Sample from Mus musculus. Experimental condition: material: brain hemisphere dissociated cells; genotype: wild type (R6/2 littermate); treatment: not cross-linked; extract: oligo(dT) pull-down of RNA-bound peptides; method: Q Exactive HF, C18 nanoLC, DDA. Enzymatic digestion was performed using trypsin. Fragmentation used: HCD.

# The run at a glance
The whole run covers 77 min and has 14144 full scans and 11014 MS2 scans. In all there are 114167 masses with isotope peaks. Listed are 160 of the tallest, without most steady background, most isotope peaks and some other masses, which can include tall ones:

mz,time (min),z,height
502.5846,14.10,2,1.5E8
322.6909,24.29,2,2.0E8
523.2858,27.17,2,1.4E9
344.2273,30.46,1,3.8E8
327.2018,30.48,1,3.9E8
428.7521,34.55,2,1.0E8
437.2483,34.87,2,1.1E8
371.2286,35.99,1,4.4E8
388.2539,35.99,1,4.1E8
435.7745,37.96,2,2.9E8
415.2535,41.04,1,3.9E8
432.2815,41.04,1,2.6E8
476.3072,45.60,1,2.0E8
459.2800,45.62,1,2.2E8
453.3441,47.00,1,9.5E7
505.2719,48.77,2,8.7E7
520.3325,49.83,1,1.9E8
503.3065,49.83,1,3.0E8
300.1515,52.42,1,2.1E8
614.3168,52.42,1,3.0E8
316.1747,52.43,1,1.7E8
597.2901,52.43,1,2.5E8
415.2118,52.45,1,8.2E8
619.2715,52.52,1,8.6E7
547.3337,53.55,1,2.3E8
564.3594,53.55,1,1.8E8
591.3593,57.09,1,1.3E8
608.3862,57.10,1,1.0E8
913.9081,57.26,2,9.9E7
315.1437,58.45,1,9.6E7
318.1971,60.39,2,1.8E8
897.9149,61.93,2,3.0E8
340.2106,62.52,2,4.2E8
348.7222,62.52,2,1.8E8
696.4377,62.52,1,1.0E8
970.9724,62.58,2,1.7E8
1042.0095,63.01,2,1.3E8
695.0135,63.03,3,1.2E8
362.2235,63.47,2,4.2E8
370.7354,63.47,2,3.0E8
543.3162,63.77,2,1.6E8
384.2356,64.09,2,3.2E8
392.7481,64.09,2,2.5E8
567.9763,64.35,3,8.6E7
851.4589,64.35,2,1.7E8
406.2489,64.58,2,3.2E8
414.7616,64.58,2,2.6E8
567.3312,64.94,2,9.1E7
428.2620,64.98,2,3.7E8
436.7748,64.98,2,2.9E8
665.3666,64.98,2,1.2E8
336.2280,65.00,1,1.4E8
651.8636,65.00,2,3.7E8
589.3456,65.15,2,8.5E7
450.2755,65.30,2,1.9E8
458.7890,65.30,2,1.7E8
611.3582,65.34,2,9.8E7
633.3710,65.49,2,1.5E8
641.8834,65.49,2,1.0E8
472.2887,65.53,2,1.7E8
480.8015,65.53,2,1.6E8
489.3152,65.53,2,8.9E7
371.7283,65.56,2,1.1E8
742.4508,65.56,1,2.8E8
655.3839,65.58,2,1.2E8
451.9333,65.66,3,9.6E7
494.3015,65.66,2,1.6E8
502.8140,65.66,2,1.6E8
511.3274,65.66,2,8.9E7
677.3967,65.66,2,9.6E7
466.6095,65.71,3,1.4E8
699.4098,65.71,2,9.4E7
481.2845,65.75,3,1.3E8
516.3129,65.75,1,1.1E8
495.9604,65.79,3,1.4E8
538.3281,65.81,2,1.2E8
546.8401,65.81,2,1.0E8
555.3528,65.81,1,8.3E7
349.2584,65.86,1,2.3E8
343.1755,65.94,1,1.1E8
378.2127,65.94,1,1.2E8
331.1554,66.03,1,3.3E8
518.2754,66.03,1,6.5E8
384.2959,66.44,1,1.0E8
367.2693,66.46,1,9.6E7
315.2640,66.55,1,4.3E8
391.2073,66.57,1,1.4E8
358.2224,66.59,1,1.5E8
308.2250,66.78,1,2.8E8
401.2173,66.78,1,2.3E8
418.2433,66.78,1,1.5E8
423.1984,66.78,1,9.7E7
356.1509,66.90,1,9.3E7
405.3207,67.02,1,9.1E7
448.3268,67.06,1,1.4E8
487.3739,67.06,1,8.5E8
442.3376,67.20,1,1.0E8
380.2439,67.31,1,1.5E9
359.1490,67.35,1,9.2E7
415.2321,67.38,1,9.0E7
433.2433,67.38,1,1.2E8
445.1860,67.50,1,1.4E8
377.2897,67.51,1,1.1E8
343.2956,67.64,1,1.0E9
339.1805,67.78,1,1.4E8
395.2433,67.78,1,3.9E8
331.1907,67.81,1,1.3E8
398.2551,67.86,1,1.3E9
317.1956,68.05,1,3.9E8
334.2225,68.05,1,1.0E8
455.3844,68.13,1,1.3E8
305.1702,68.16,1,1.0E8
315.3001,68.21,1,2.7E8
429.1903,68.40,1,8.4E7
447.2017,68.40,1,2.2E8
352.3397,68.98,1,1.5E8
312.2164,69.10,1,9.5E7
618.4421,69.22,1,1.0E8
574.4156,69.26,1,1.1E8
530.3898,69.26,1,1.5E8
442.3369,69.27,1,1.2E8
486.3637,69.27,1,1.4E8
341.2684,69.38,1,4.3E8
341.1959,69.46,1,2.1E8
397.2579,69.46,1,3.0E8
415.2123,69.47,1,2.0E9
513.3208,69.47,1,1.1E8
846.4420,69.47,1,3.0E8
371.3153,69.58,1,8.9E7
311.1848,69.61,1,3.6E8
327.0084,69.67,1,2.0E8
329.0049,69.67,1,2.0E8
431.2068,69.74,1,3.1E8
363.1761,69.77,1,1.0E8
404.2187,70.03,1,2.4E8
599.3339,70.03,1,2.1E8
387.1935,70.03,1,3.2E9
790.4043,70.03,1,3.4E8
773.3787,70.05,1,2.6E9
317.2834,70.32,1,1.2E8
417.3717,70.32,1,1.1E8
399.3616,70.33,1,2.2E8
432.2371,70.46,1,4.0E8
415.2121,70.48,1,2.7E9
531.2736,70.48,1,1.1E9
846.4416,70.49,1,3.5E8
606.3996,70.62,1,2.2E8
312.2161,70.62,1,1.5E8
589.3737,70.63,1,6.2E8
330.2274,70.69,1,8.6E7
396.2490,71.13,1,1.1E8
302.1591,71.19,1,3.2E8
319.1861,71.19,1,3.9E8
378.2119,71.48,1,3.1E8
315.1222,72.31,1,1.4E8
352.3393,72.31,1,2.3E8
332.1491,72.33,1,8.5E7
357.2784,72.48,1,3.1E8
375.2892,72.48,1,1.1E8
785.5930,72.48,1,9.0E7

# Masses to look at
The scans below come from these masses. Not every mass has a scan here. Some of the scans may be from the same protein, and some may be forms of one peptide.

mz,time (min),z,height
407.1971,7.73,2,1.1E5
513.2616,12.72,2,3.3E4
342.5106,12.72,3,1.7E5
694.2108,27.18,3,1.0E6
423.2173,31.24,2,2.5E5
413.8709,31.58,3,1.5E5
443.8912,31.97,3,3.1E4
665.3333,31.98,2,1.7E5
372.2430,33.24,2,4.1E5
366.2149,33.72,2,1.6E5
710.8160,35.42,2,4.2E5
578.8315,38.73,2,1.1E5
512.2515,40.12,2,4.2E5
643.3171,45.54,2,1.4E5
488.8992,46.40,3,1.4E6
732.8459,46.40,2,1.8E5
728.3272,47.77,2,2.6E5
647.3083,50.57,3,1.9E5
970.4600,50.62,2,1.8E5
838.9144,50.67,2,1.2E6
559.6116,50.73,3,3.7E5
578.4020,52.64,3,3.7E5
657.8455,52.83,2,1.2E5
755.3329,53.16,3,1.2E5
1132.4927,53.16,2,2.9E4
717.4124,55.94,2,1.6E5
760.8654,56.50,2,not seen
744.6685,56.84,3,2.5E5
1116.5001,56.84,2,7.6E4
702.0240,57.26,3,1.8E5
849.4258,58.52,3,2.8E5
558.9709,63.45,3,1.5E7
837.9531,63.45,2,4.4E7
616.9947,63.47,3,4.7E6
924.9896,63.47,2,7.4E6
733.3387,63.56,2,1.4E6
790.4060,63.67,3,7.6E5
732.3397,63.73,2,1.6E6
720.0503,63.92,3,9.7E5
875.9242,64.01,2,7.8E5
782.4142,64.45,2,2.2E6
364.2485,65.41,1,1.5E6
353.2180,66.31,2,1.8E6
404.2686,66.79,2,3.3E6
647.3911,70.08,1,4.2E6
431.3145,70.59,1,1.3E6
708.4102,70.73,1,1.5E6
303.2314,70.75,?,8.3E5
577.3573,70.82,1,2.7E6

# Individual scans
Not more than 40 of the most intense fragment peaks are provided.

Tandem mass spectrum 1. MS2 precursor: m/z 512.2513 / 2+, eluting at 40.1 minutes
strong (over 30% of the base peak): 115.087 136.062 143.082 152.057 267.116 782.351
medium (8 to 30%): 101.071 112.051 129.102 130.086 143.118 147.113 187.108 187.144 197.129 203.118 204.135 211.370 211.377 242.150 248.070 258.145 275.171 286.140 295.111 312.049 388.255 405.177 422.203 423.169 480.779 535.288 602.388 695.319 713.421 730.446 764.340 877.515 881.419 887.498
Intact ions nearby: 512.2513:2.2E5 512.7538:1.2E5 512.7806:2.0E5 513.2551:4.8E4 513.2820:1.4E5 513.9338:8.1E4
Identified fragments: {"147.113": "y(1) +K", "204.135": "y(2) +G", "422.203": "y(3) +W[Dioxidation]", "535.288": "y(4) +L", "695.319": "y(5) +C[Carbamidomethyl]", "782.351": "y(6) +S", "881.419": "y(7) +V", "143.082": "b(2) +AA", "242.150": "b(3) +V", "129.102": "y(1)-H2O", "130.086": "y(1)-NH3", "187.108": "y(2)-NH3", "405.177": "y(3)-NH3", "764.340": "y(6)-H2O", "115.087": "a(2)", "248.070": "int(SC[Carbamidomethyl])", "258.145": "int(AVS)"}
Best hit: AAVSC[Carbamidomethyl]LW[Dioxidation]GK - strong, 90%
Source protein: Hemoglobin subunit beta-1 (Hbb-b1, P02088) (or a close relative)

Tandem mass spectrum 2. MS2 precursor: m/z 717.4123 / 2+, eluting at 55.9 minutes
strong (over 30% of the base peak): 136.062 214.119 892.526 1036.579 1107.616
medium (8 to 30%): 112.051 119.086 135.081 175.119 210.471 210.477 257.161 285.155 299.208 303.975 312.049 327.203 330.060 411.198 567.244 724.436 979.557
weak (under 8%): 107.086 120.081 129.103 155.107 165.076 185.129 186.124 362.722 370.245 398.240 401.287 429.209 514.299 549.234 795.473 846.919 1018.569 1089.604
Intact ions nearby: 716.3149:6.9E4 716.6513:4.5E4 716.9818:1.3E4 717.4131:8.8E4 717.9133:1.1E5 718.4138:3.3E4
Identified fragments: {"175.119": "y(1) +R", "401.287": "y(3) +LI", "724.436": "y(6) +PPE", "795.473": "y(7) +A", "892.526": "y(8) +P", "979.557": "y(9) +S", "1036.579": "y(10) +G", "1107.616": "y(11) +A", "214.119": "b(3) +GGV", "327.203": "b(4) +I", "398.240": "b(5) +A", "1018.569": "y(10)-H2O", "1089.604": "y(11)-H2O", "186.124": "a(3)", "299.208": "a(4)", "370.245": "a(5)", "185.129": "int(IA)"}
Best hit: GGVIAGSPAPPELIR - very strong, 99%
Source protein: Medium-chain acyl-CoA ligase ACSF2, mitochondrial (Acsf2, Q8VCW8)

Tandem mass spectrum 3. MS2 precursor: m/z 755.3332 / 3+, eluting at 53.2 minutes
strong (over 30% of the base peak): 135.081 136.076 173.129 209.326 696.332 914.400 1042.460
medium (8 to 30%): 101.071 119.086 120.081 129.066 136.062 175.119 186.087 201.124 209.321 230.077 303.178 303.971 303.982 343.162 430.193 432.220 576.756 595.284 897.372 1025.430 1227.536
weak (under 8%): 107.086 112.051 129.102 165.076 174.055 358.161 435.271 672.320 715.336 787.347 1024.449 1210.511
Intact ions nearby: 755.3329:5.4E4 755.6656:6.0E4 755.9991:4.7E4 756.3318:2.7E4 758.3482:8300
Identified fragments: {"175.119": "y(1) +R", "303.178": "y(2) +Q", "432.220": "y(3) +E", "595.284": "y(4) +Y", "696.332": "y(5) +T", "914.400": "y(6) +W[Dioxidation]", "1042.460": "y(7) +Q", "1227.536": "y(9) +GQ", "201.124": "b(2) +TV", "430.193": "b(4) +ND", "672.320": "b(6) +LE", "787.347": "b(7) +D", "897.372": "y(6)-NH3", "1024.449": "y(7)-H2O", "1025.430": "y(7)-NH3", "576.756": "y(8)-H2O^2", "1210.511": "y(9)-NH3", "173.129": "a(2)", "186.087": "int(GQ)", "230.077": "int(ND)", "343.162": "int(NDL)", "358.161": "int(DLE)", "101.071": "immonium Q", "136.076": "immonium Y"}
Best hit: TVNDLEDSYGQQW[Dioxidation]TYEQR - strong, 90%
Source protein: Sodium/potassium-transporting ATPase subunit alpha-3 (Atp1a3, Q6PIC6)

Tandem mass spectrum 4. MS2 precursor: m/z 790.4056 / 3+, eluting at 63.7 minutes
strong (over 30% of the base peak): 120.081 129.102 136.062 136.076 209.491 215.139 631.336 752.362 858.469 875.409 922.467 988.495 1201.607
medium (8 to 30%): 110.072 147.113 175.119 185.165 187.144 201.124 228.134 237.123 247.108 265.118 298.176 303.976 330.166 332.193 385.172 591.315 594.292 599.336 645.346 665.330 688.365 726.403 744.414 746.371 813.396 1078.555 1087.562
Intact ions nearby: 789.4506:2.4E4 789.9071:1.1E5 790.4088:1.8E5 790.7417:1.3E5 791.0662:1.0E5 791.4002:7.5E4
Identified fragments: {"147.113": "y(1) +K", "594.292": "y(5)", "665.330": "y(6) +A", "752.362": "y(7) +S", "922.467": "y(9) +GI", "1078.555": "y(11) +GV", "813.396": "y(16)^2", "645.346": "b(6)", "744.414": "b(7) +V", "129.102": "y(1)-H2O", "688.365": "y(7)-CH4SO", "858.469": "y(9)-CH4SO", "298.176": "b(3)-H2O", "726.403": "b(7)-H2O", "330.166": "int(LTD)", "385.172": "int(PGTE)", "136.076": "immonium Y"}
Best hit: TTLTDLVPGTEYGVGISAVM[Oxidation]NSK - strong, 90%
Source protein: Tenascin-R (Tnr, Q8BYI9)

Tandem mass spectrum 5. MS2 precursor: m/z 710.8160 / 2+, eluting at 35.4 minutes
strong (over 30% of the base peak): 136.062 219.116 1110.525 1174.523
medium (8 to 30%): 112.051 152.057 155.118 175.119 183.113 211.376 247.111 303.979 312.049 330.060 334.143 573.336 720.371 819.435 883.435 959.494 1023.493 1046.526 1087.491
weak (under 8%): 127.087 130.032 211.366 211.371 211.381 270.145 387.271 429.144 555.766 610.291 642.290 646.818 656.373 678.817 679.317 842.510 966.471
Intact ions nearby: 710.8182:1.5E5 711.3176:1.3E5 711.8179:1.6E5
Identified fragments: {"175.119": "y(1) +R", "387.271": "y(3) +LV", "573.336": "y(5) +GE", "1087.491": "y(9)", "1174.523": "y(10) +S", "247.111": "b(2) +M[Oxidation]V", "334.143": "b(3) +S", "183.113": "b(2)-CH4SO", "270.145": "b(3)-CH4SO", "219.116": "a(2)", "678.817": "precursor-CH4SO^2"}
Best hit: M[Oxidation]VSGM[Dioxidation]YMGELVR - very weak, 20%; else M[Oxidation]VSGMYM[Dioxidation]GELVR - very weak, 20%
The site of the modification is ambiguous.
Source protein: Hexokinase-1 (Hk1, P17710), if the peptide is right

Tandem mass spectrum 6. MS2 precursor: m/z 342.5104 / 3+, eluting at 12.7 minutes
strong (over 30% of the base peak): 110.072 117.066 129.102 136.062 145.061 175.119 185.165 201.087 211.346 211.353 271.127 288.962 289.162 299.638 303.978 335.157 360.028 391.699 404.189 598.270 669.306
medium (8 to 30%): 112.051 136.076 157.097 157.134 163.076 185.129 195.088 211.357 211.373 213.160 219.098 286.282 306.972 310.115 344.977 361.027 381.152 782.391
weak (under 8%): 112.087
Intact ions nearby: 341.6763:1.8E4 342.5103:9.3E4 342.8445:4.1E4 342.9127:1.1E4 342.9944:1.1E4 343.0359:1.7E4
Identified fragments: {"175.119": "y(1) +R", "289.162": "y(2) +N", "404.189": "y(3) +D", "271.127": "y(4)^2 +H", "598.270": "y(5) +G", "299.638": "y(5)^2", "669.306": "y(6) +A", "335.157": "y(6)^2", "782.391": "y(7) +L", "391.699": "y(7)^2", "145.061": "b(2) +SG", "117.066": "a(2)", "129.102": "int(GV-CO)", "157.097": "int(GV)", "157.134": "int(LA-CO)", "185.129": "int(LA)", "185.165": "int(VL-CO)", "195.088": "int(GH)", "213.160": "int(VL)", "310.115": "int(GHD)", "381.152": "int(AGHD)", "110.072": "immonium H", "112.087": "immonium R-NH3"}
Best hit: SGVLAGHDNR - very strong, 99%
Source protein: Guanine nucleotide-binding protein subunit beta-4 (Gnb4, P29387)

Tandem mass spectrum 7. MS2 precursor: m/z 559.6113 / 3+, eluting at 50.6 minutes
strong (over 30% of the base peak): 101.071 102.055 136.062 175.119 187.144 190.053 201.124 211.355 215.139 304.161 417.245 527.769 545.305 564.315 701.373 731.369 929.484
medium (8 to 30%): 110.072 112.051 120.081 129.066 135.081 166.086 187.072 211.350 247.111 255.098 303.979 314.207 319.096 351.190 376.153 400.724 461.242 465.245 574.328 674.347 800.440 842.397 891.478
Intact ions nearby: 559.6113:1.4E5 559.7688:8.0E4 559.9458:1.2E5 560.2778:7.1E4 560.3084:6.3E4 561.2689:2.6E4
Identified fragments: {"175.119": "y(1) +R", "304.161": "y(2) +E", "417.245": "y(3) +L", "545.305": "y(4) +Q", "674.347": "y(5) +E", "731.369": "y(6) +G", "215.139": "b(2) +TL", "314.207": "b(3) +V", "461.242": "b(4) +M[Oxidation]", "574.328": "b(5) +L", "842.397": "y(7)-NH3", "187.144": "a(2)", "376.153": "int(M[Oxidation]LD)", "101.071": "immonium Q", "102.055": "immonium E"}
Best hit: TLVM[Oxidation]LDEQGEQLER - very strong, 99%
Source protein: Synaptosomal-associated protein 25 (Snap25, P60879)

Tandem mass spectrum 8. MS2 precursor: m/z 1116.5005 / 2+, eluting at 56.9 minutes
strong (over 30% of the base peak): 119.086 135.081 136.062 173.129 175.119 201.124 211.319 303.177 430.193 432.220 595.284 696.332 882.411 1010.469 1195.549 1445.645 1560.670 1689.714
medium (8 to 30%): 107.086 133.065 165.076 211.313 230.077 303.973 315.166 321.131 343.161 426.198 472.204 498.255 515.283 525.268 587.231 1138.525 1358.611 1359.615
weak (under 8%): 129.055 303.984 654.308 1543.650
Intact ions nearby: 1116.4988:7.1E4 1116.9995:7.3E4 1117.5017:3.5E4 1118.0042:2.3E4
Relative to scan 3, the neutral mass is about 31.99 Da lighter. Recurring here: that scan's b(2), b(4), y(1), y(2), y(3), y(4) and y(5). Shifted by that mass: scan 3's y(6) to 882.411, y(7) to 1010.469, y(9) to 1195.549.
Identified fragments: {"175.119": "y(1) +R", "303.177": "y(2) +Q", "432.220": "y(3) +E", "595.284": "y(4) +Y", "696.332": "y(5) +T", "882.411": "y(6) +W", "1010.469": "y(7) +Q", "1138.525": "y(8) +Q", "1195.549": "y(9) +G", "1358.611": "y(10) +Y", "1445.645": "y(11) +S", "1560.670": "y(12) +D", "1689.714": "y(13) +E", "201.124": "b(2) +TV", "315.166": "b(3) +N", "430.193": "b(4) +D", "1543.650": "y(12)-NH3", "525.268": "b(5)-H2O", "654.308": "b(6)-H2O", "173.129": "a(2)", "230.077": "int(ND)", "343.161": "int(NDL)", "472.204": "int(NDLE)", "1359.615": "y(10) M+1"}
Best hit: TVNDLEDSYGQQWTYEQR - very strong, 99%
Source protein: Sodium/potassium-transporting ATPase subunit alpha-3 (Atp1a3, Q6PIC6)

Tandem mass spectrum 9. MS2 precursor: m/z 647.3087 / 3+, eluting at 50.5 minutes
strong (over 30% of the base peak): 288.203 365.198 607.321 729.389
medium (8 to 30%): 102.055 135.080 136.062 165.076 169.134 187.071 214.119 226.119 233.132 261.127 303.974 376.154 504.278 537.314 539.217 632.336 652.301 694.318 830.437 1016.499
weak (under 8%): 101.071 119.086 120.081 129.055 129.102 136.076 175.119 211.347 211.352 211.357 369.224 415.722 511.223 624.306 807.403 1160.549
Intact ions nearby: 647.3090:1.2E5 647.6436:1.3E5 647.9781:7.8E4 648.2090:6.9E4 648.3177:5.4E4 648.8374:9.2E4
Identified fragments: {"175.119": "y(1) +R", "288.203": "y(2) +I", "504.278": "y(4) +TD", "632.336": "y(5) +Q", "729.389": "y(6) +P", "365.198": "y(6)^2", "830.437": "y(7) +T", "415.722": "y(7)^2", "1016.499": "y(9) +GE", "1160.549": "y(11) +GS", "261.127": "b(2) +M[Oxidation]L", "376.154": "b(3) +D", "539.217": "b(4) +Y", "652.301": "b(5) +L", "233.132": "a(2)", "511.223": "a(4)", "624.306": "a(5)", "187.071": "int(GE)", "226.119": "int(PQ)", "101.071": "immonium Q", "102.055": "immonium E", "136.076": "immonium Y"}
Best hit: M[Oxidation]LDYLQGSGETPQTDIR - very strong, 99%
Source protein: Neutral alpha-glucosidase AB (Ganab, Q8BHN3)

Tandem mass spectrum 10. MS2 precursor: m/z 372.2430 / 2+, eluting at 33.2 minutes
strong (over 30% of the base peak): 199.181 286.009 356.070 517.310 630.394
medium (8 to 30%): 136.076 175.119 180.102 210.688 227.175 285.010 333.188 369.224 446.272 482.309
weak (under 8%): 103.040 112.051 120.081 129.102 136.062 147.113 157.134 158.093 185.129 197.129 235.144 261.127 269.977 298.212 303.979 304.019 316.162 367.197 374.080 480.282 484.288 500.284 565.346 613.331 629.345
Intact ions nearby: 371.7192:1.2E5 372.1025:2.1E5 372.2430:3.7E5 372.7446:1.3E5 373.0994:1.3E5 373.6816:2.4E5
Identified fragments: {"175.119": "y(1) +R", "333.188": "y(3) +GT", "446.272": "y(4) +I", "517.310": "y(5) +A", "630.394": "y(6) +L", "227.175": "b(2) +IL", "298.212": "b(3) +A", "158.093": "y(1)-NH3", "316.162": "y(3)-NH3", "500.284": "y(5)-NH3", "199.181": "a(2)", "157.134": "int(LA-CO)", "185.129": "int(LA)"}
Best hit: ILAIGTR - strong, 95%
Source protein: Syntaxin-binding protein 5-like (Stxbp5l, Q5DQR4) (or a close relative)

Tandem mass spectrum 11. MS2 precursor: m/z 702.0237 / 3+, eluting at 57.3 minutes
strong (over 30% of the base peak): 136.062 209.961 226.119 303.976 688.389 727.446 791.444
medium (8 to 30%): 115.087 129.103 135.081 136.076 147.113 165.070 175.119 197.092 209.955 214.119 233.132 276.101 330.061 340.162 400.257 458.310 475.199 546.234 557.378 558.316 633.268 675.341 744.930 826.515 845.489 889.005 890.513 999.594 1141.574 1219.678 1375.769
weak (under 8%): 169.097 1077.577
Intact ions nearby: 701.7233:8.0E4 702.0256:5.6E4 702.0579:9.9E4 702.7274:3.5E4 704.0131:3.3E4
Identified fragments: {"175.119": "y(1) +R", "458.310": "y(4) +GLL", "557.378": "y(5) +V", "791.444": "y(7) +SM[Oxidation]", "890.513": "y(8) +V", "558.316": "y(10)^2 +PQ", "276.101": "b(2) +M[Oxidation]Q", "475.199": "b(4) +AQ", "546.234": "b(5) +A", "633.268": "b(6) +S", "727.446": "y(7)-CH4SO", "826.515": "y(8)-CH4SO", "340.162": "int(GGPQ)"}
Best hit: M[Oxidation]QAQASIEGGPQVSM[Oxidation]VGLLR - very strong, 99%
Source protein: Mitochondrial adenyl nucleotide antiporter SLC25A23 (Slc25a23, Q6GQS1)
Apparently also in the isolation window: VNNSSLIGVGYTQTLRPGVK/3 at m/z 701.73, with y(1) 147.113, b(2) 214.119, y(4) 400.257, y(9) 999.594, y(11) 1219.678, y(13) 1375.769

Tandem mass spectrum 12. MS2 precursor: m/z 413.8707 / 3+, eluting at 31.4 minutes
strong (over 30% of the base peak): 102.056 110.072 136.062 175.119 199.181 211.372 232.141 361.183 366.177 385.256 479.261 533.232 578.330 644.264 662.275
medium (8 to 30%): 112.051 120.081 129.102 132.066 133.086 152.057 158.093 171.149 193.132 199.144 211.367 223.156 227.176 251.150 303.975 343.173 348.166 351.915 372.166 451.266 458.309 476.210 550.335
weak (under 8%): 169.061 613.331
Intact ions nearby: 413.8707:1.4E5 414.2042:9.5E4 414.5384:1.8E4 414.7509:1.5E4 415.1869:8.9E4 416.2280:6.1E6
Identified fragments: {"175.119": "y(1) +R", "232.141": "y(2) +G", "361.183": "y(3) +E", "476.210": "y(4) +D", "533.232": "y(5) +G", "662.275": "y(6) +E", "251.150": "b(2) +HI", "366.177": "b(3) +D", "479.261": "b(4) +L", "578.330": "b(5) +V", "158.093": "y(1)-NH3", "343.173": "y(3)-H2O", "644.264": "y(6)-H2O", "372.166": "y(7)-H2O^2", "348.166": "b(3)-H2O", "223.156": "a(2)", "451.266": "a(4)", "550.335": "a(5)", "102.056": "immonium E", "110.072": "immonium H"}
Best hit: HIDLVEGDEGR - very strong, 99%
Source protein: Hexokinase-1 (Hk1, P17710)

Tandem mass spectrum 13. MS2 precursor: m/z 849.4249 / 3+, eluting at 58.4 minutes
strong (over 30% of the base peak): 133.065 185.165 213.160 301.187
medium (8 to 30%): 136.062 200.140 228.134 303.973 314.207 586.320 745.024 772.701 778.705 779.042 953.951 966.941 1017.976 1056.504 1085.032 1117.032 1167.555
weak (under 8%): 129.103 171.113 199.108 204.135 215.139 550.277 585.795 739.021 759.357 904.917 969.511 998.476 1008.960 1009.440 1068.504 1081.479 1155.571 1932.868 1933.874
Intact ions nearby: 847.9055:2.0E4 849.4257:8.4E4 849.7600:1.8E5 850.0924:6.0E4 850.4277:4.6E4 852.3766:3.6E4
Identified fragments: {"204.135": "y(2) +GK", "301.187": "y(3) +P", "586.320": "y(6) +GLD", "953.951": "y(17)^2", "1017.976": "y(18)^2 +Q", "1068.504": "y(19)^2 +T", "1117.032": "y(20)^2 +P", "745.024": "y(20)^3", "1167.555": "y(21)^2 +T", "778.705": "y(21)^3", "213.160": "b(2) +VL", "314.207": "b(3) +T", "129.103": "y(1)-H2O", "1085.032": "y(20)-CH4SO^2", "185.165": "a(2)", "171.113": "int(GL)", "199.108": "int(TP)", "200.140": "int(QV-CO)", "215.139": "int(LT)", "228.134": "int(QV)", "779.042": "y(21)^3 M+1"}
Best hit: VLTPTQVM[Oxidation]NRPSSISW[Dioxidation]DGLDPGK - very weak, 30%
Source protein: Phosphatidylethanolamine-binding protein 1 (Pebp1, P70296), if the peptide is right

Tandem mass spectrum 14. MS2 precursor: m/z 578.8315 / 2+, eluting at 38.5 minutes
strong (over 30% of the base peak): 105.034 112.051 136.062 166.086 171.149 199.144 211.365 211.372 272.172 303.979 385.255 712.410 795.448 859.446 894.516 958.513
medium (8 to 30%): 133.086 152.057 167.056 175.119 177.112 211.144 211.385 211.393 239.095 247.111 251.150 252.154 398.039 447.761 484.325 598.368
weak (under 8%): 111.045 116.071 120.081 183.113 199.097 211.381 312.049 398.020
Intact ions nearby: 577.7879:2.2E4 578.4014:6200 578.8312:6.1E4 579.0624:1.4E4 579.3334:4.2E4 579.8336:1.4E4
Identified fragments: {"175.119": "y(1) +R", "272.172": "y(2) +P", "385.255": "y(3) +L", "484.325": "y(4) +V", "598.368": "y(5) +N", "712.410": "y(6) +N", "859.446": "y(7) +M[Oxidation]", "958.513": "y(8) +V", "199.144": "b(2) +VV", "795.448": "y(7)-CH4SO", "894.516": "y(8)-CH4SO", "171.149": "a(2)", "211.144": "int(LP)", "247.111": "int(VM[Oxidation])"}
Best hit: VVVM[Oxidation]NNVLPR - very strong, 99%
Source protein: Phosphatidylinositol 4-phosphate 5-kinase type-1 gamma (Pip5k1c, O70161)

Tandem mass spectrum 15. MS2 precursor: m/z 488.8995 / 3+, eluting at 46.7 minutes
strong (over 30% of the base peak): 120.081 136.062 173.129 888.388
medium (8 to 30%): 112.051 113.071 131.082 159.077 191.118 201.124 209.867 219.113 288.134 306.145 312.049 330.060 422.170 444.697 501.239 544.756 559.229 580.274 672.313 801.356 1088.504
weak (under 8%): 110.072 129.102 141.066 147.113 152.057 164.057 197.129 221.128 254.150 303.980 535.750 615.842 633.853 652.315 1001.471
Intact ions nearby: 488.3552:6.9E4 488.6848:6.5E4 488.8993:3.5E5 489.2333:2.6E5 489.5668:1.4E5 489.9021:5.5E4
Identified fragments: {"147.113": "y(1) +K", "422.170": "y(3) +C[Carbamidomethyl]D", "559.229": "y(4) +H", "672.313": "y(5) +L", "801.356": "y(6) +E", "888.388": "y(7) +S", "444.697": "y(7)^2", "1001.471": "y(8) +L", "501.239": "y(8)^2", "1088.504": "y(9) +S", "544.756": "y(9)^2", "580.274": "y(10)^2 +A", "159.077": "b(2) +GT", "306.145": "b(3) +F", "129.102": "y(1)-H2O", "535.750": "y(9)-H2O^2", "141.066": "b(2)-H2O", "288.134": "b(3)-H2O", "131.082": "a(2)", "173.129": "int(SL-CO)", "191.118": "int(FA-CO)", "201.124": "int(SL)", "219.113": "int(FA)", "110.072": "immonium H", "120.081": "immonium F"}
Best hit: GTFASLSELHC[Carbamidomethyl]DK - very strong, 99%
Source protein: Hemoglobin subunit beta-1 (Hbb-b1, P02088) (or a close relative)

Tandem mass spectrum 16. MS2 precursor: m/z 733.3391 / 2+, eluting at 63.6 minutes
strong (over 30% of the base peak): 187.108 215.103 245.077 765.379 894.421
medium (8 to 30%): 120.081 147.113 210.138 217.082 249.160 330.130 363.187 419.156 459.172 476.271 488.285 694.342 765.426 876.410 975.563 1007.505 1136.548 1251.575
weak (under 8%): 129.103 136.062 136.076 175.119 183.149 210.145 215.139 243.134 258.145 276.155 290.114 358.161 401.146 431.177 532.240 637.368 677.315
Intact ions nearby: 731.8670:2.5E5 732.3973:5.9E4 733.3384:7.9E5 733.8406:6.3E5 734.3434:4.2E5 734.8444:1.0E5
Identified fragments: {"147.113": "y(1) +K", "276.155": "y(2) +E", "363.187": "y(3) +S", "476.271": "y(4) +I", "694.342": "y(5) +W[Dioxidation]", "765.379": "y(6) +A", "894.421": "y(7) +E", "1007.505": "y(8) +I", "1136.548": "y(9) +E", "1251.575": "y(10) +D", "215.103": "b(2) +DV", "330.130": "b(3) +D", "459.172": "b(4) +E", "129.103": "y(1)-H2O", "258.145": "y(2)-H2O", "677.315": "y(5)-NH3", "876.410": "y(7)-H2O", "187.108": "a(2)", "431.177": "a(4)", "215.139": "int(EI-CO)", "217.082": "int(SE)", "243.134": "int(EI)", "245.077": "int(DE)", "290.114": "int(AW[Dioxidation])", "358.161": "int(DEI)", "401.146": "int(EAW[Dioxidation]-H2O)", "419.156": "int(EAW[Dioxidation])", "532.240": "int(IEAW[Dioxidation])"}
Best hit: DVDEIEAW[Dioxidation]ISEK - strong, 90%
Source protein: Spectrin alpha chain, non-erythrocytic 1 (Sptan1, P16546)

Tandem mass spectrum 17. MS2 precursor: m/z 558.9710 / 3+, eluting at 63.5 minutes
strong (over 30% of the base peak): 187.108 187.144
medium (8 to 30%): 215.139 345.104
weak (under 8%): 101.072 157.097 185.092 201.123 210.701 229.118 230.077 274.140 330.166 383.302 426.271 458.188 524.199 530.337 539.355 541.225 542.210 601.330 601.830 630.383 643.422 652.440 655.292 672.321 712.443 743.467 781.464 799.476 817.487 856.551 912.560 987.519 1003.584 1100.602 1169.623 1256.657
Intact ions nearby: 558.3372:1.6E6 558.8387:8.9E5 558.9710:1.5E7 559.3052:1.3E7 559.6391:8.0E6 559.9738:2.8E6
Identified fragments: {"630.383": "y(6)", "743.467": "y(7) +I", "856.551": "y(8) +L", "1003.584": "y(9) +M[Oxidation]", "215.139": "b(2) +TL", "330.166": "b(3) +D", "672.321": "b(6) +NDI", "541.225": "b(5)-H2O", "542.210": "b(5)-NH3", "655.292": "b(6)-NH3", "187.144": "a(2)", "345.104": "int(DND)", "458.188": "int(LDND)"}
Best hit: TLDNDIM[Oxidation]LIKLSSPV - strong, 90%
Source protein: trypsin (Try10, Q792Z1)

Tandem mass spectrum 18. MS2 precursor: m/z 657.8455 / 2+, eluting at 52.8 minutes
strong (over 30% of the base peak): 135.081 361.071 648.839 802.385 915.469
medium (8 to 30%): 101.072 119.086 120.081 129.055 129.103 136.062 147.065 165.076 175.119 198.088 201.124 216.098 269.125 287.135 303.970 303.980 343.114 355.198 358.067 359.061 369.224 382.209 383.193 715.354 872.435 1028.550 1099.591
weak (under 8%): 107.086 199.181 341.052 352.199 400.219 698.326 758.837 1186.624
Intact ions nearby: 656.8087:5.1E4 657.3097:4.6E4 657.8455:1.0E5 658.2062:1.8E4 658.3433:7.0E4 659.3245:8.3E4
Identified fragments: {"175.119": "y(1) +R", "369.224": "y(3) +PP", "715.354": "y(5) +W[Dioxidation]Q", "802.385": "y(6) +S", "915.469": "y(7) +I", "1028.550": "y(8) +L", "1099.591": "y(9) +A", "1186.624": "y(10) +S", "216.098": "b(2) +QS", "287.135": "b(3) +A", "400.219": "b(4) +L", "352.199": "y(3)-NH3", "698.326": "y(5)-NH3", "198.088": "b(2)-H2O", "269.125": "b(3)-H2O", "382.209": "b(4)-H2O", "383.193": "b(4)-NH3", "101.072": "a(1)", "648.839": "precursor-H2O^2", "201.124": "int(IS)"}
Best hit: QSALISW[Dioxidation]QPPR - strong, 90%
Source protein: Tenascin-R (Tnr, Q8BYI9)

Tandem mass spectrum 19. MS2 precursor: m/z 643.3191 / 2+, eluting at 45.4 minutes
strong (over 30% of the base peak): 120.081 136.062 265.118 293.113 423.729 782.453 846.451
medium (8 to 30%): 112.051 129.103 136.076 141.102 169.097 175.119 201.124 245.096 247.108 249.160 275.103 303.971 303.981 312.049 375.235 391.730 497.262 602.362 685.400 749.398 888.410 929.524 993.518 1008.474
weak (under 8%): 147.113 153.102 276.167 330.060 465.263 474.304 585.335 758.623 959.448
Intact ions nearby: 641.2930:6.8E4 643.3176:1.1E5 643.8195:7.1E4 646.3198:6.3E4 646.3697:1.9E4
Identified fragments: {"175.119": "y(1) +R", "276.167": "y(2) +T", "375.235": "y(3) +V", "474.304": "y(4) +V", "602.362": "y(5) +Q", "749.398": "y(6) +M[Oxidation]", "846.451": "y(7) +P", "423.729": "y(7)^2", "993.518": "y(8) +F", "497.262": "y(8)^2", "293.113": "b(2) +EY", "585.335": "y(5)-NH3", "685.400": "y(6)-CH4SO", "782.453": "y(7)-CH4SO", "391.730": "y(7)-CH4SO^2", "929.524": "y(8)-CH4SO", "465.263": "y(8)-CH4SO^2", "275.103": "b(2)-H2O", "265.118": "a(2)", "201.124": "int(VT)", "245.096": "int(PM[Oxidation])", "120.081": "immonium F", "136.076": "immonium Y"}
Best hit: EYFPM[Oxidation]QVVTR - very strong, 99%
Source protein: Thimet oligopeptidase (Thop1, Q8C1A5)

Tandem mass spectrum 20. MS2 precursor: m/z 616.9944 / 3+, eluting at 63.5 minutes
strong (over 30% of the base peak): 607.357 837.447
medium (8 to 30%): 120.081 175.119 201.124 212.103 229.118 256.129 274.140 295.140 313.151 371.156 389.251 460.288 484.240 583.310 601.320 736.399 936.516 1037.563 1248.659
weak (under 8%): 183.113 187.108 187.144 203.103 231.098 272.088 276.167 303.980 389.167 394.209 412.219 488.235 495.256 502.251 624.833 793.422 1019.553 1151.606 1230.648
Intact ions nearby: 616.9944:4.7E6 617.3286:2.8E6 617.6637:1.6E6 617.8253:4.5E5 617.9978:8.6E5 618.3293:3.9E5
Identified fragments: {"175.119": "y(1) +R", "276.167": "y(2) +T", "389.251": "y(3) +I", "460.288": "y(4) +A", "607.357": "y(5) +F", "736.399": "y(6) +E", "837.447": "y(7) +T", "936.516": "y(8) +V", "1037.563": "y(9) +T", "1151.606": "y(10) +N", "1248.659": "y(11) +P", "624.833": "y(11)^2", "229.118": "b(2) +LD", "502.251": "b(5) +SSV", "601.320": "b(6) +V", "1019.553": "y(9)-H2O", "1230.648": "y(11)-H2O", "484.240": "b(5)-H2O", "583.310": "b(6)-H2O", "201.124": "a(2)", "187.108": "int(SV)", "203.103": "int(TE-CO)", "212.103": "int(PN)", "231.098": "int(TE)", "256.129": "int(SSV-H2O)", "274.140": "int(SSV)", "295.140": "int(PNT-H2O)", "313.151": "int(PNT)", "389.167": "int(DSSV)", "412.219": "int(VPNT)", "120.081": "immonium F"}
Best hit: LDSSVVPNTVTEFAITR - very strong, 99%
Source protein: Tenascin-R (Tnr, Q8BYI9)

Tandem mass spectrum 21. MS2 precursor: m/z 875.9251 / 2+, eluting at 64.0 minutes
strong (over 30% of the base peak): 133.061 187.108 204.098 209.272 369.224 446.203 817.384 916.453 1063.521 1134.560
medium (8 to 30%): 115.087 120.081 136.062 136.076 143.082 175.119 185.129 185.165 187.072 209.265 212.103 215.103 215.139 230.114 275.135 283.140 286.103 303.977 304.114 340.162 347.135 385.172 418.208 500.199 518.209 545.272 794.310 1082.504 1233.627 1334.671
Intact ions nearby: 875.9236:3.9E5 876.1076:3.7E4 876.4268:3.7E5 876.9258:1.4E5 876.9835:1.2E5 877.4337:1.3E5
Identified fragments: {"175.119": "y(1) +R", "369.224": "y(3) +PP", "817.384": "y(6) +EW[Dioxidation]T", "916.453": "y(7) +V", "1063.521": "y(8) +F", "1134.560": "y(9) +A", "1233.627": "y(10) +V", "1334.671": "y(11) +T", "215.103": "b(2) +DV", "518.209": "b(5) +SDT", "500.199": "b(5)-H2O", "187.108": "a(2)", "286.103": "int(SDT-H2O)", "304.114": "int(SDT)", "120.081": "immonium F"}
Best hit: DVSDTVAFVEW[Dioxidation]TPPR - strong, 85%
Source protein: Tenascin-R (Tnr, Q8BYI9)

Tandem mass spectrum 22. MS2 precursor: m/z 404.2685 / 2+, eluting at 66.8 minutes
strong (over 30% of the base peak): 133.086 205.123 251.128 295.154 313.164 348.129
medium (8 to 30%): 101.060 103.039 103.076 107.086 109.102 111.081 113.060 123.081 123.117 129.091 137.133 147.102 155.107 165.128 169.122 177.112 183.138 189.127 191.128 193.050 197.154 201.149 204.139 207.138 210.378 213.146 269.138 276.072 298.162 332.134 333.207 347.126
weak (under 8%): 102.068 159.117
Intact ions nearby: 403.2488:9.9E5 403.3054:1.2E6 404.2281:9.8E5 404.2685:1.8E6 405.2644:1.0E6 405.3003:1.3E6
Identified fragments: none made
Best hit: unassigned

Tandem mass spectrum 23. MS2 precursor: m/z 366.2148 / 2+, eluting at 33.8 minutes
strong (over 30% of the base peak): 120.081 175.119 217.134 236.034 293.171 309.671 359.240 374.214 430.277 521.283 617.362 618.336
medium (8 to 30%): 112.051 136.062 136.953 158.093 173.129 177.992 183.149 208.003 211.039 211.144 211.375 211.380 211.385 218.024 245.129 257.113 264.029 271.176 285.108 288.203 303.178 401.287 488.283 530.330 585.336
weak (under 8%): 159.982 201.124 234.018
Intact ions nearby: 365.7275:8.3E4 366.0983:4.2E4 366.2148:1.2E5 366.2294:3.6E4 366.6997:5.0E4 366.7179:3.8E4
Identified fragments: {"175.119": "y(1) +R", "303.178": "y(3) +AG", "374.214": "y(4) +A", "521.283": "y(5) +F", "618.336": "y(6) +P", "309.671": "y(6)^2", "211.144": "b(2) +LP", "158.093": "y(1)-NH3", "183.149": "a(2)", "120.081": "immonium F"}
Best hit: LPFAAGR - very strong, 98%
Source protein: Potassium channel subfamily T member 1 (Kcnt1, Q6ZPR4) (or a close relative)

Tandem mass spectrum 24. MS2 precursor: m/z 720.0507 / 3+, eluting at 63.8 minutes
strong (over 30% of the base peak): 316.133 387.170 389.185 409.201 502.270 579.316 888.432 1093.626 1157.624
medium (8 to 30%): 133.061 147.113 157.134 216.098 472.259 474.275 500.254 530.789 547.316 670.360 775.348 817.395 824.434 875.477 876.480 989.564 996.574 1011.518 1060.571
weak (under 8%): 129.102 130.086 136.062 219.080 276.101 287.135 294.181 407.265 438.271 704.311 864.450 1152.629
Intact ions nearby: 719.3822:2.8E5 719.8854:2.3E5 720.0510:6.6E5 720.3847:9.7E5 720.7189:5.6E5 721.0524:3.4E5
Identified fragments: {"147.113": "y(1) +K", "864.450": "y(7)", "1060.571": "y(9) +PV", "530.789": "y(9)^2", "1157.624": "y(10) +P", "579.316": "y(10)^2", "817.395": "b(8)", "888.432": "b(9) +A", "129.102": "y(1)-H2O", "130.086": "y(1)-NH3", "996.574": "y(9)-CH4SO", "1093.626": "y(10)-CH4SO", "547.316": "y(10)-CH4SO^2", "316.133": "b(3)-H2O", "387.170": "b(4)-H2O", "500.254": "b(5)-H2O", "216.098": "int(NT)", "294.181": "int(PPV)", "407.265": "int(IPPV)"}
Best hit: IGM[Dioxidation]AIPAMAIPPVIM[Oxidation]NTLEK - very weak, 35%
Source protein: Sideroflexin-3 (Sfxn3, Q91V61), if the peptide is right

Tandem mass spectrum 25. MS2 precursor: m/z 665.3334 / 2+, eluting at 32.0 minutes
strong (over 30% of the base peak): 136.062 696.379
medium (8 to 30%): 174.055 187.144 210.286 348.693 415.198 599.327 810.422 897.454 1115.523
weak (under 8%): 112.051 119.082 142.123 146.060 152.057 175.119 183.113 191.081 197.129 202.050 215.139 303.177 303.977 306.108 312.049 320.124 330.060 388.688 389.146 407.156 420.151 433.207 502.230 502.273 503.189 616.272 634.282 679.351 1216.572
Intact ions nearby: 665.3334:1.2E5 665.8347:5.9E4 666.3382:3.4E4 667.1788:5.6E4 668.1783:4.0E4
Identified fragments: {"175.119": "y(1) +R", "303.177": "y(3) +GA", "502.273": "y(5) +AQ", "599.327": "y(6) +P", "696.379": "y(7) +P", "348.693": "y(7)^2", "810.422": "y(8) +N", "897.454": "y(9) +S", "1115.523": "y(10) +W[Dioxidation]", "1216.572": "y(11) +T", "215.139": "b(2) +IT", "433.207": "b(3) +W[Dioxidation]", "634.282": "b(5) +SN", "679.351": "y(7)-NH3", "197.129": "b(2)-H2O", "415.198": "b(3)-H2O", "502.230": "b(4)-H2O", "616.272": "b(5)-H2O", "187.144": "a(2)", "306.108": "int(W[Dioxidation]S)", "320.124": "int(TW[Dioxidation])", "389.146": "int(TW[Dioxidation]S-H2O)", "407.156": "int(TW[Dioxidation]S)", "420.151": "int(W[Dioxidation]SN)"}
Best hit: ITW[Dioxidation]SNPPAQGAR - strong, 90%
Source protein: Aspartate aminotransferase, cytoplasmic (Got1, P05201)

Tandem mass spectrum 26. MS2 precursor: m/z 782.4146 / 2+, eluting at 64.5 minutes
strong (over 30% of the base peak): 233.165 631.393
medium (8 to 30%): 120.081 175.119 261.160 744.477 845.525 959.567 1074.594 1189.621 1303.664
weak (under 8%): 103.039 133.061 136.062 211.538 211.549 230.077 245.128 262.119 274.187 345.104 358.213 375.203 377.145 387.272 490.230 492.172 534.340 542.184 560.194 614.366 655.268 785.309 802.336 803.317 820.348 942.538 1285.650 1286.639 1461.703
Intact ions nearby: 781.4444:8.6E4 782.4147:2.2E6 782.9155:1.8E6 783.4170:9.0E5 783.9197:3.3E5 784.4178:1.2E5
Identified fragments: {"175.119": "y(1) +R", "274.187": "y(2) +V", "387.272": "y(3) +I", "534.340": "y(4) +F", "631.393": "y(5) +P", "744.477": "y(6) +I", "845.525": "y(7) +T", "959.567": "y(8) +N", "1074.594": "y(9) +D", "1189.621": "y(10) +D", "1303.664": "y(11) +N", "261.160": "b(2) +LF", "375.203": "b(3) +N", "490.230": "b(4) +D", "820.348": "b(7) +DNT", "614.366": "y(5)-NH3", "942.538": "y(8)-NH3", "1285.650": "y(11)-H2O", "1286.639": "y(11)-NH3", "802.336": "b(7)-H2O", "803.317": "b(7)-NH3", "233.165": "a(2)", "230.077": "int(ND)", "245.128": "int(PF)", "262.119": "int(FN)", "345.104": "int(NDD)", "358.213": "int(IPF)", "377.145": "int(FND)", "492.172": "int(FNDD)", "120.081": "immonium F"}
Best hit: LFNDDNTIPFIVR - very strong, 99%
Source protein: S1 RNA-binding domain-containing protein 1 (Srbd1, Q497V5)

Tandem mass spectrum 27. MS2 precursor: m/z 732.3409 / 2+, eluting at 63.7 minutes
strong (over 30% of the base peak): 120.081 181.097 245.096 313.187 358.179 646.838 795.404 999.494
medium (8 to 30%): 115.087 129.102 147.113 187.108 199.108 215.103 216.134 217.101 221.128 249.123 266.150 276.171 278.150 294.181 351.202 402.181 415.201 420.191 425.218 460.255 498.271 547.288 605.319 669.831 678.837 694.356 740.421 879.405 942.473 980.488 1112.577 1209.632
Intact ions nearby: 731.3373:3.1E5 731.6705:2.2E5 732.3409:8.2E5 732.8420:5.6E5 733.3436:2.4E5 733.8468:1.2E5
Identified fragments: {"147.113": "y(1) +K", "420.191": "y(3) +P[Oxidation]C[Carbamidomethyl]", "245.096": "b(2) +M[Oxidation]P", "358.179": "b(3) +L", "415.201": "b(4) +G", "129.102": "y(1)-H2O", "402.181": "y(3)-H2O", "181.097": "b(2)-CH4SO", "294.181": "b(3)-CH4SO", "351.202": "b(4)-CH4SO", "498.271": "b(5)-CH4SO", "879.405": "b(8)-H2O", "980.488": "b(9)-CH4SO", "217.101": "a(2)", "120.081": "immonium F"}
Best hit: M[Oxidation]PLGFTFSFP[Oxidation]C[Carbamidomethyl]K - very weak, 25%
Source protein: Hexokinase-1 (Hk1, P17710), if the peptide is right

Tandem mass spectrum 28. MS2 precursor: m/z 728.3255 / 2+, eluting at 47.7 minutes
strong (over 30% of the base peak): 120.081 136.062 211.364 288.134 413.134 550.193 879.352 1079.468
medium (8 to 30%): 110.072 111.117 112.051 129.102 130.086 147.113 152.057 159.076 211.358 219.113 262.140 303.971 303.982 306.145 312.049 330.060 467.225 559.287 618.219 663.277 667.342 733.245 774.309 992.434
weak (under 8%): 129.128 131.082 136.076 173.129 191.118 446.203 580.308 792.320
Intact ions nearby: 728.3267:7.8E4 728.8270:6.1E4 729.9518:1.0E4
Against scan 15, this peptide measures about 9.04 Da lighter. Shared peaks include scan 15's b(2), b(3) and y(1). Shifted by that mass: scan 15's y(3) to 413.134, y(4) to 550.193, y(5) to 663.277, y(6) to 792.320, y(7) to 879.352.
Identified fragments: {"147.113": "y(1) +K", "262.140": "y(2) +D", "413.134": "y(3) +C[Trioxidation]", "550.193": "y(4) +H", "663.277": "y(5) +L", "792.320": "y(6) +E", "879.352": "y(7) +S", "992.434": "y(8) +L", "1079.468": "y(9) +S", "159.076": "b(2) +GT", "306.145": "b(3) +F", "129.102": "y(1)-H2O", "130.086": "y(1)-NH3", "774.309": "y(6)-H2O", "288.134": "b(3)-H2O", "446.203": "b(5)-H2O", "559.287": "b(6)-H2O", "131.082": "a(2)", "191.118": "int(FA-CO)", "219.113": "int(FA)", "467.225": "int(SELH)", "110.072": "immonium H", "120.081": "immonium F"}
Best hit: GTFASLSELHC[Trioxidation]DK - strong, 90%
Source protein: Hemoglobin subunit beta-1 (Hbb-b1, P02088) (or a close relative)

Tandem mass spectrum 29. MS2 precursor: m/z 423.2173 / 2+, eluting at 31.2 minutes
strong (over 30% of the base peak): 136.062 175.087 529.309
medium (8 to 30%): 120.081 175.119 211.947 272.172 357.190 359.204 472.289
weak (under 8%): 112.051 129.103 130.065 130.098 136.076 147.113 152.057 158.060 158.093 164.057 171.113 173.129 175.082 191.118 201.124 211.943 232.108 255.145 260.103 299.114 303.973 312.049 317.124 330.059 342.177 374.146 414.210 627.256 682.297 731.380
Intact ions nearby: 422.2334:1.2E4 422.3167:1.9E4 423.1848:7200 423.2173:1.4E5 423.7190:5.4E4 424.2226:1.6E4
Identified fragments: {"175.119": "y(1) +R", "272.172": "y(2) +P", "359.204": "y(3) +S", "472.289": "y(4) +I", "529.309": "y(5) +G", "731.380": "y(6) +W[Oxidation]", "317.124": "b(3) +GGW[Oxidation]", "374.146": "b(4) +G", "158.093": "y(1)-NH3", "255.145": "y(2)-NH3", "342.177": "y(3)-NH3", "357.190": "y(6)-H2O^2", "299.114": "b(3)-H2O", "414.210": "precursor-H2O^2", "171.113": "int(GI)", "173.129": "int(IS-CO)", "201.124": "int(IS)", "232.108": "int(GW[Oxidation]-CO)", "260.103": "int(GW[Oxidation])"}
Best hit: GGW[Oxidation]GISPR - strong, 90%
Source protein: Serine/threonine-protein phosphatase 2A catalytic subunit alpha isoform (Ppp2ca, P63330) (or a close relative)

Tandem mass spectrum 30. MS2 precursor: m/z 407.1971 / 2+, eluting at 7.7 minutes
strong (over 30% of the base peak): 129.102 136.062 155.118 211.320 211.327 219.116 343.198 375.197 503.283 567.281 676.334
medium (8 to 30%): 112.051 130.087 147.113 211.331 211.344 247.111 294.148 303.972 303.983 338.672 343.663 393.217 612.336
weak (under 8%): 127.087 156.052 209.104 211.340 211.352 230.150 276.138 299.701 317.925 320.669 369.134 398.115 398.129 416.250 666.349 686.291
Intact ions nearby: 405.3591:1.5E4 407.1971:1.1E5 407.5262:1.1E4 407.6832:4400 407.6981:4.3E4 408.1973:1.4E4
Identified fragments: {"147.113": "y(1) +K", "294.148": "y(2) +M[Oxidation]", "393.217": "y(3) +V", "567.281": "y(5) +SS", "666.349": "y(6) +V", "247.111": "b(2) +M[Oxidation]V", "129.102": "y(1)-H2O", "130.087": "y(1)-NH3", "230.150": "y(2)-CH4SO", "276.138": "y(2)-H2O", "416.250": "y(4)-CH4SO", "503.283": "y(5)-CH4SO", "219.116": "a(2)", "375.197": "precursor-CH4SO^2"}
Best hit: M[Oxidation]VSSVM[Oxidation]K - very strong, 99%
Source protein: Neuron-specific calcium-binding protein hippocalcin (Hpca, P84075) (or a close relative)

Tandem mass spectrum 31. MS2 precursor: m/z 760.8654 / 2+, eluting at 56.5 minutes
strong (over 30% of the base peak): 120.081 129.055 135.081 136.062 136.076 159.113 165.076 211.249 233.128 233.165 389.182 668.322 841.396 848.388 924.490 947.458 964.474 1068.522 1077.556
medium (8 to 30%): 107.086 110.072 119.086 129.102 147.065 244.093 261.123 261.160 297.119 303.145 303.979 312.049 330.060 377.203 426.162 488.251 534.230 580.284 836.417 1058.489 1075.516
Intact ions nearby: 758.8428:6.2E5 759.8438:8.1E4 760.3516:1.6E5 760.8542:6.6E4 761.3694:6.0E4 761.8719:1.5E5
Identified fragments: {"377.203": "y(3) +TEK", "836.417": "y(6) +QW[Dioxidation]I", "964.474": "y(7) +Q", "1077.556": "y(8) +L", "129.102": "y(1)-H2O", "947.458": "y(7)-NH3", "297.119": "b(3)-H2O", "426.162": "b(4)-H2O"}
Best hit: EANELQQW[Dioxidation]ITEK - weak, 40%
Source protein: Spectrin alpha chain, non-erythrocytic 1 (Sptan1, P16546), if the peptide is right

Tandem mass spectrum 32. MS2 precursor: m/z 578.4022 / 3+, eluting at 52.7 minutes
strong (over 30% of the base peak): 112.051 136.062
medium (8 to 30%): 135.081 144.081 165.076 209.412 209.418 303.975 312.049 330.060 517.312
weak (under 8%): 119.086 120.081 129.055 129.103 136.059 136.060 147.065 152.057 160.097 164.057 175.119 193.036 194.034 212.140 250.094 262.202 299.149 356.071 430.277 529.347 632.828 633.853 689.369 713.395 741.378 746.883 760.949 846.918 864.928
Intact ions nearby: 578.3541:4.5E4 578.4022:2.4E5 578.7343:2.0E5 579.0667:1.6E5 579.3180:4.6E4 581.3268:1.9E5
Identified fragments: none made
Best hit: none found

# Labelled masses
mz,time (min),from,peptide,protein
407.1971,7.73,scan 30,M[Oxidation]VSSVM[Oxidation]K,Hpca (or a close relative)
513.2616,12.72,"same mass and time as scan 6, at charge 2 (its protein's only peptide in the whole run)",SGVLAGHDNR,Gnb4 (rests on one peptide)
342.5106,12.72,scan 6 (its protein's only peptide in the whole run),SGVLAGHDNR,Gnb4 (rests on one peptide)
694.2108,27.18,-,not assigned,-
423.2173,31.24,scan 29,GGW[Oxidation]GISPR,Ppp2ca (or a close relative)
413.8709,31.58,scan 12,HIDLVEGDEGR,Hk1
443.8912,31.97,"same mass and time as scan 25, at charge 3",ITW[Dioxidation]SNPPAQGAR,Got1
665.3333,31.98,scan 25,ITW[Dioxidation]SNPPAQGAR,Got1
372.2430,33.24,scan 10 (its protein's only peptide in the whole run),ILAIGTR,Stxbp5l (or a close relative) (rests on one peptide)
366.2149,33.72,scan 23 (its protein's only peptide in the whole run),LPFAAGR,Kcnt1 (or a close relative) (rests on one peptide)
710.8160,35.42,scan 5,M[Oxidation]VSGM[Dioxidation]YMGELVR (only a guess),"Hk1, if the peptide is right"
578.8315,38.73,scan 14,VVVM[Oxidation]NNVLPR,Pip5k1c
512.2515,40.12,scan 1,AAVSC[Carbamidomethyl]LW[Dioxidation]GK,Hbb-b1 (or a close relative)
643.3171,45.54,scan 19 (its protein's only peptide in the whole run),EYFPM[Oxidation]QVVTR,Thop1 (rests on one peptide)
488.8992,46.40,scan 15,GTFASLSELHC[Carbamidomethyl]DK,Hbb-b1 (or a close relative)
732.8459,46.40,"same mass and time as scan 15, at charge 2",GTFASLSELHC[Carbamidomethyl]DK,Hbb-b1 (or a close relative)
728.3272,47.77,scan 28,GTFASLSELHC[Trioxidation]DK,Hbb-b1 (or a close relative)
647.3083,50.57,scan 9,M[Oxidation]LDYLQGSGETPQTDIR,Ganab
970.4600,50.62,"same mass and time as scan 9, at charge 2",M[Oxidation]LDYLQGSGETPQTDIR,Ganab
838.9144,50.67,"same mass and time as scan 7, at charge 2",TLVM[Oxidation]LDEQGEQLER,Snap25
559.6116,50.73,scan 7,TLVM[Oxidation]LDEQGEQLER,Snap25
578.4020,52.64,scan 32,not assigned,-
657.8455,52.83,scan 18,QSALISW[Dioxidation]QPPR,Tnr
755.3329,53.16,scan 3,TVNDLEDSYGQQW[Dioxidation]TYEQR,Atp1a3
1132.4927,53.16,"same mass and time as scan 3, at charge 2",TVNDLEDSYGQQW[Dioxidation]TYEQR,Atp1a3
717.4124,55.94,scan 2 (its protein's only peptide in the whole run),GGVIAGSPAPPELIR,Acsf2 (rests on one peptide)
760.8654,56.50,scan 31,EANELQQW[Dioxidation]ITEK (only a guess),"Sptan1, if the peptide is right"
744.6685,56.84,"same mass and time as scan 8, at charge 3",TVNDLEDSYGQQWTYEQR,Atp1a3
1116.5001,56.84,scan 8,TVNDLEDSYGQQWTYEQR,Atp1a3
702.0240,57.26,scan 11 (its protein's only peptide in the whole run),M[Oxidation]QAQASIEGGPQVSM[Oxidation]VGLLR,Slc25a23 (rests on one peptide)
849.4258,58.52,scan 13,VLTPTQVM[Oxidation]NRPSSISW[Dioxidation]DGLDPGK (only a guess),"Pebp1, if the peptide is right"
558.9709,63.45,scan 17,TLDNDIM[Oxidation]LIKLSSPV,Try10
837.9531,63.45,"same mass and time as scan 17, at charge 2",TLDNDIM[Oxidation]LIKLSSPV,Try10
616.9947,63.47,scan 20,LDSSVVPNTVTEFAITR,Tnr
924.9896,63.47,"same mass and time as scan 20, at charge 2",LDSSVVPNTVTEFAITR,Tnr
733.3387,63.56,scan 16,DVDEIEAW[Dioxidation]ISEK,Sptan1
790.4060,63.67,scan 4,TTLTDLVPGTEYGVGISAVM[Oxidation]NSK,Tnr
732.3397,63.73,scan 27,M[Oxidation]PLGFTFSFP[Oxidation]C[Carbamidomethyl]K (only a guess),"Hk1, if the peptide is right"
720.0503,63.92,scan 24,IGM[Dioxidation]AIPAMAIPPVIM[Oxidation]NTLEK (only a guess),"Sfxn3, if the peptide is right"
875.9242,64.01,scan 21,DVSDTVAFVEW[Dioxidation]TPPR,Tnr
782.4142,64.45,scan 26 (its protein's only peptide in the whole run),LFNDDNTIPFIVR,Srbd1 (rests on one peptide)
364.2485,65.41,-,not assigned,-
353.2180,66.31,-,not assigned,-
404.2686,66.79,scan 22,not assigned,-
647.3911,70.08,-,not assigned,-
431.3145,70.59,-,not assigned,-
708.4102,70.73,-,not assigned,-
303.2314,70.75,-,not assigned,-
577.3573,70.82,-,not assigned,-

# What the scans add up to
- Scans 1, 15 and 28: 2 peptides of Hemoglobin subunit beta-1 (Hbb-b1, P02088). These scans cover residues 10-18 and 84-96 of its 147 residues. 1 of the peptides could also come from a close relative.
- Scans 4, 18, 20 and 21: 4 peptides of Tenascin-R (Tnr, Q8BYI9). These scans cover residues 514-528, 651-673, 906-922 and 1055-1065 of its 1358 residues.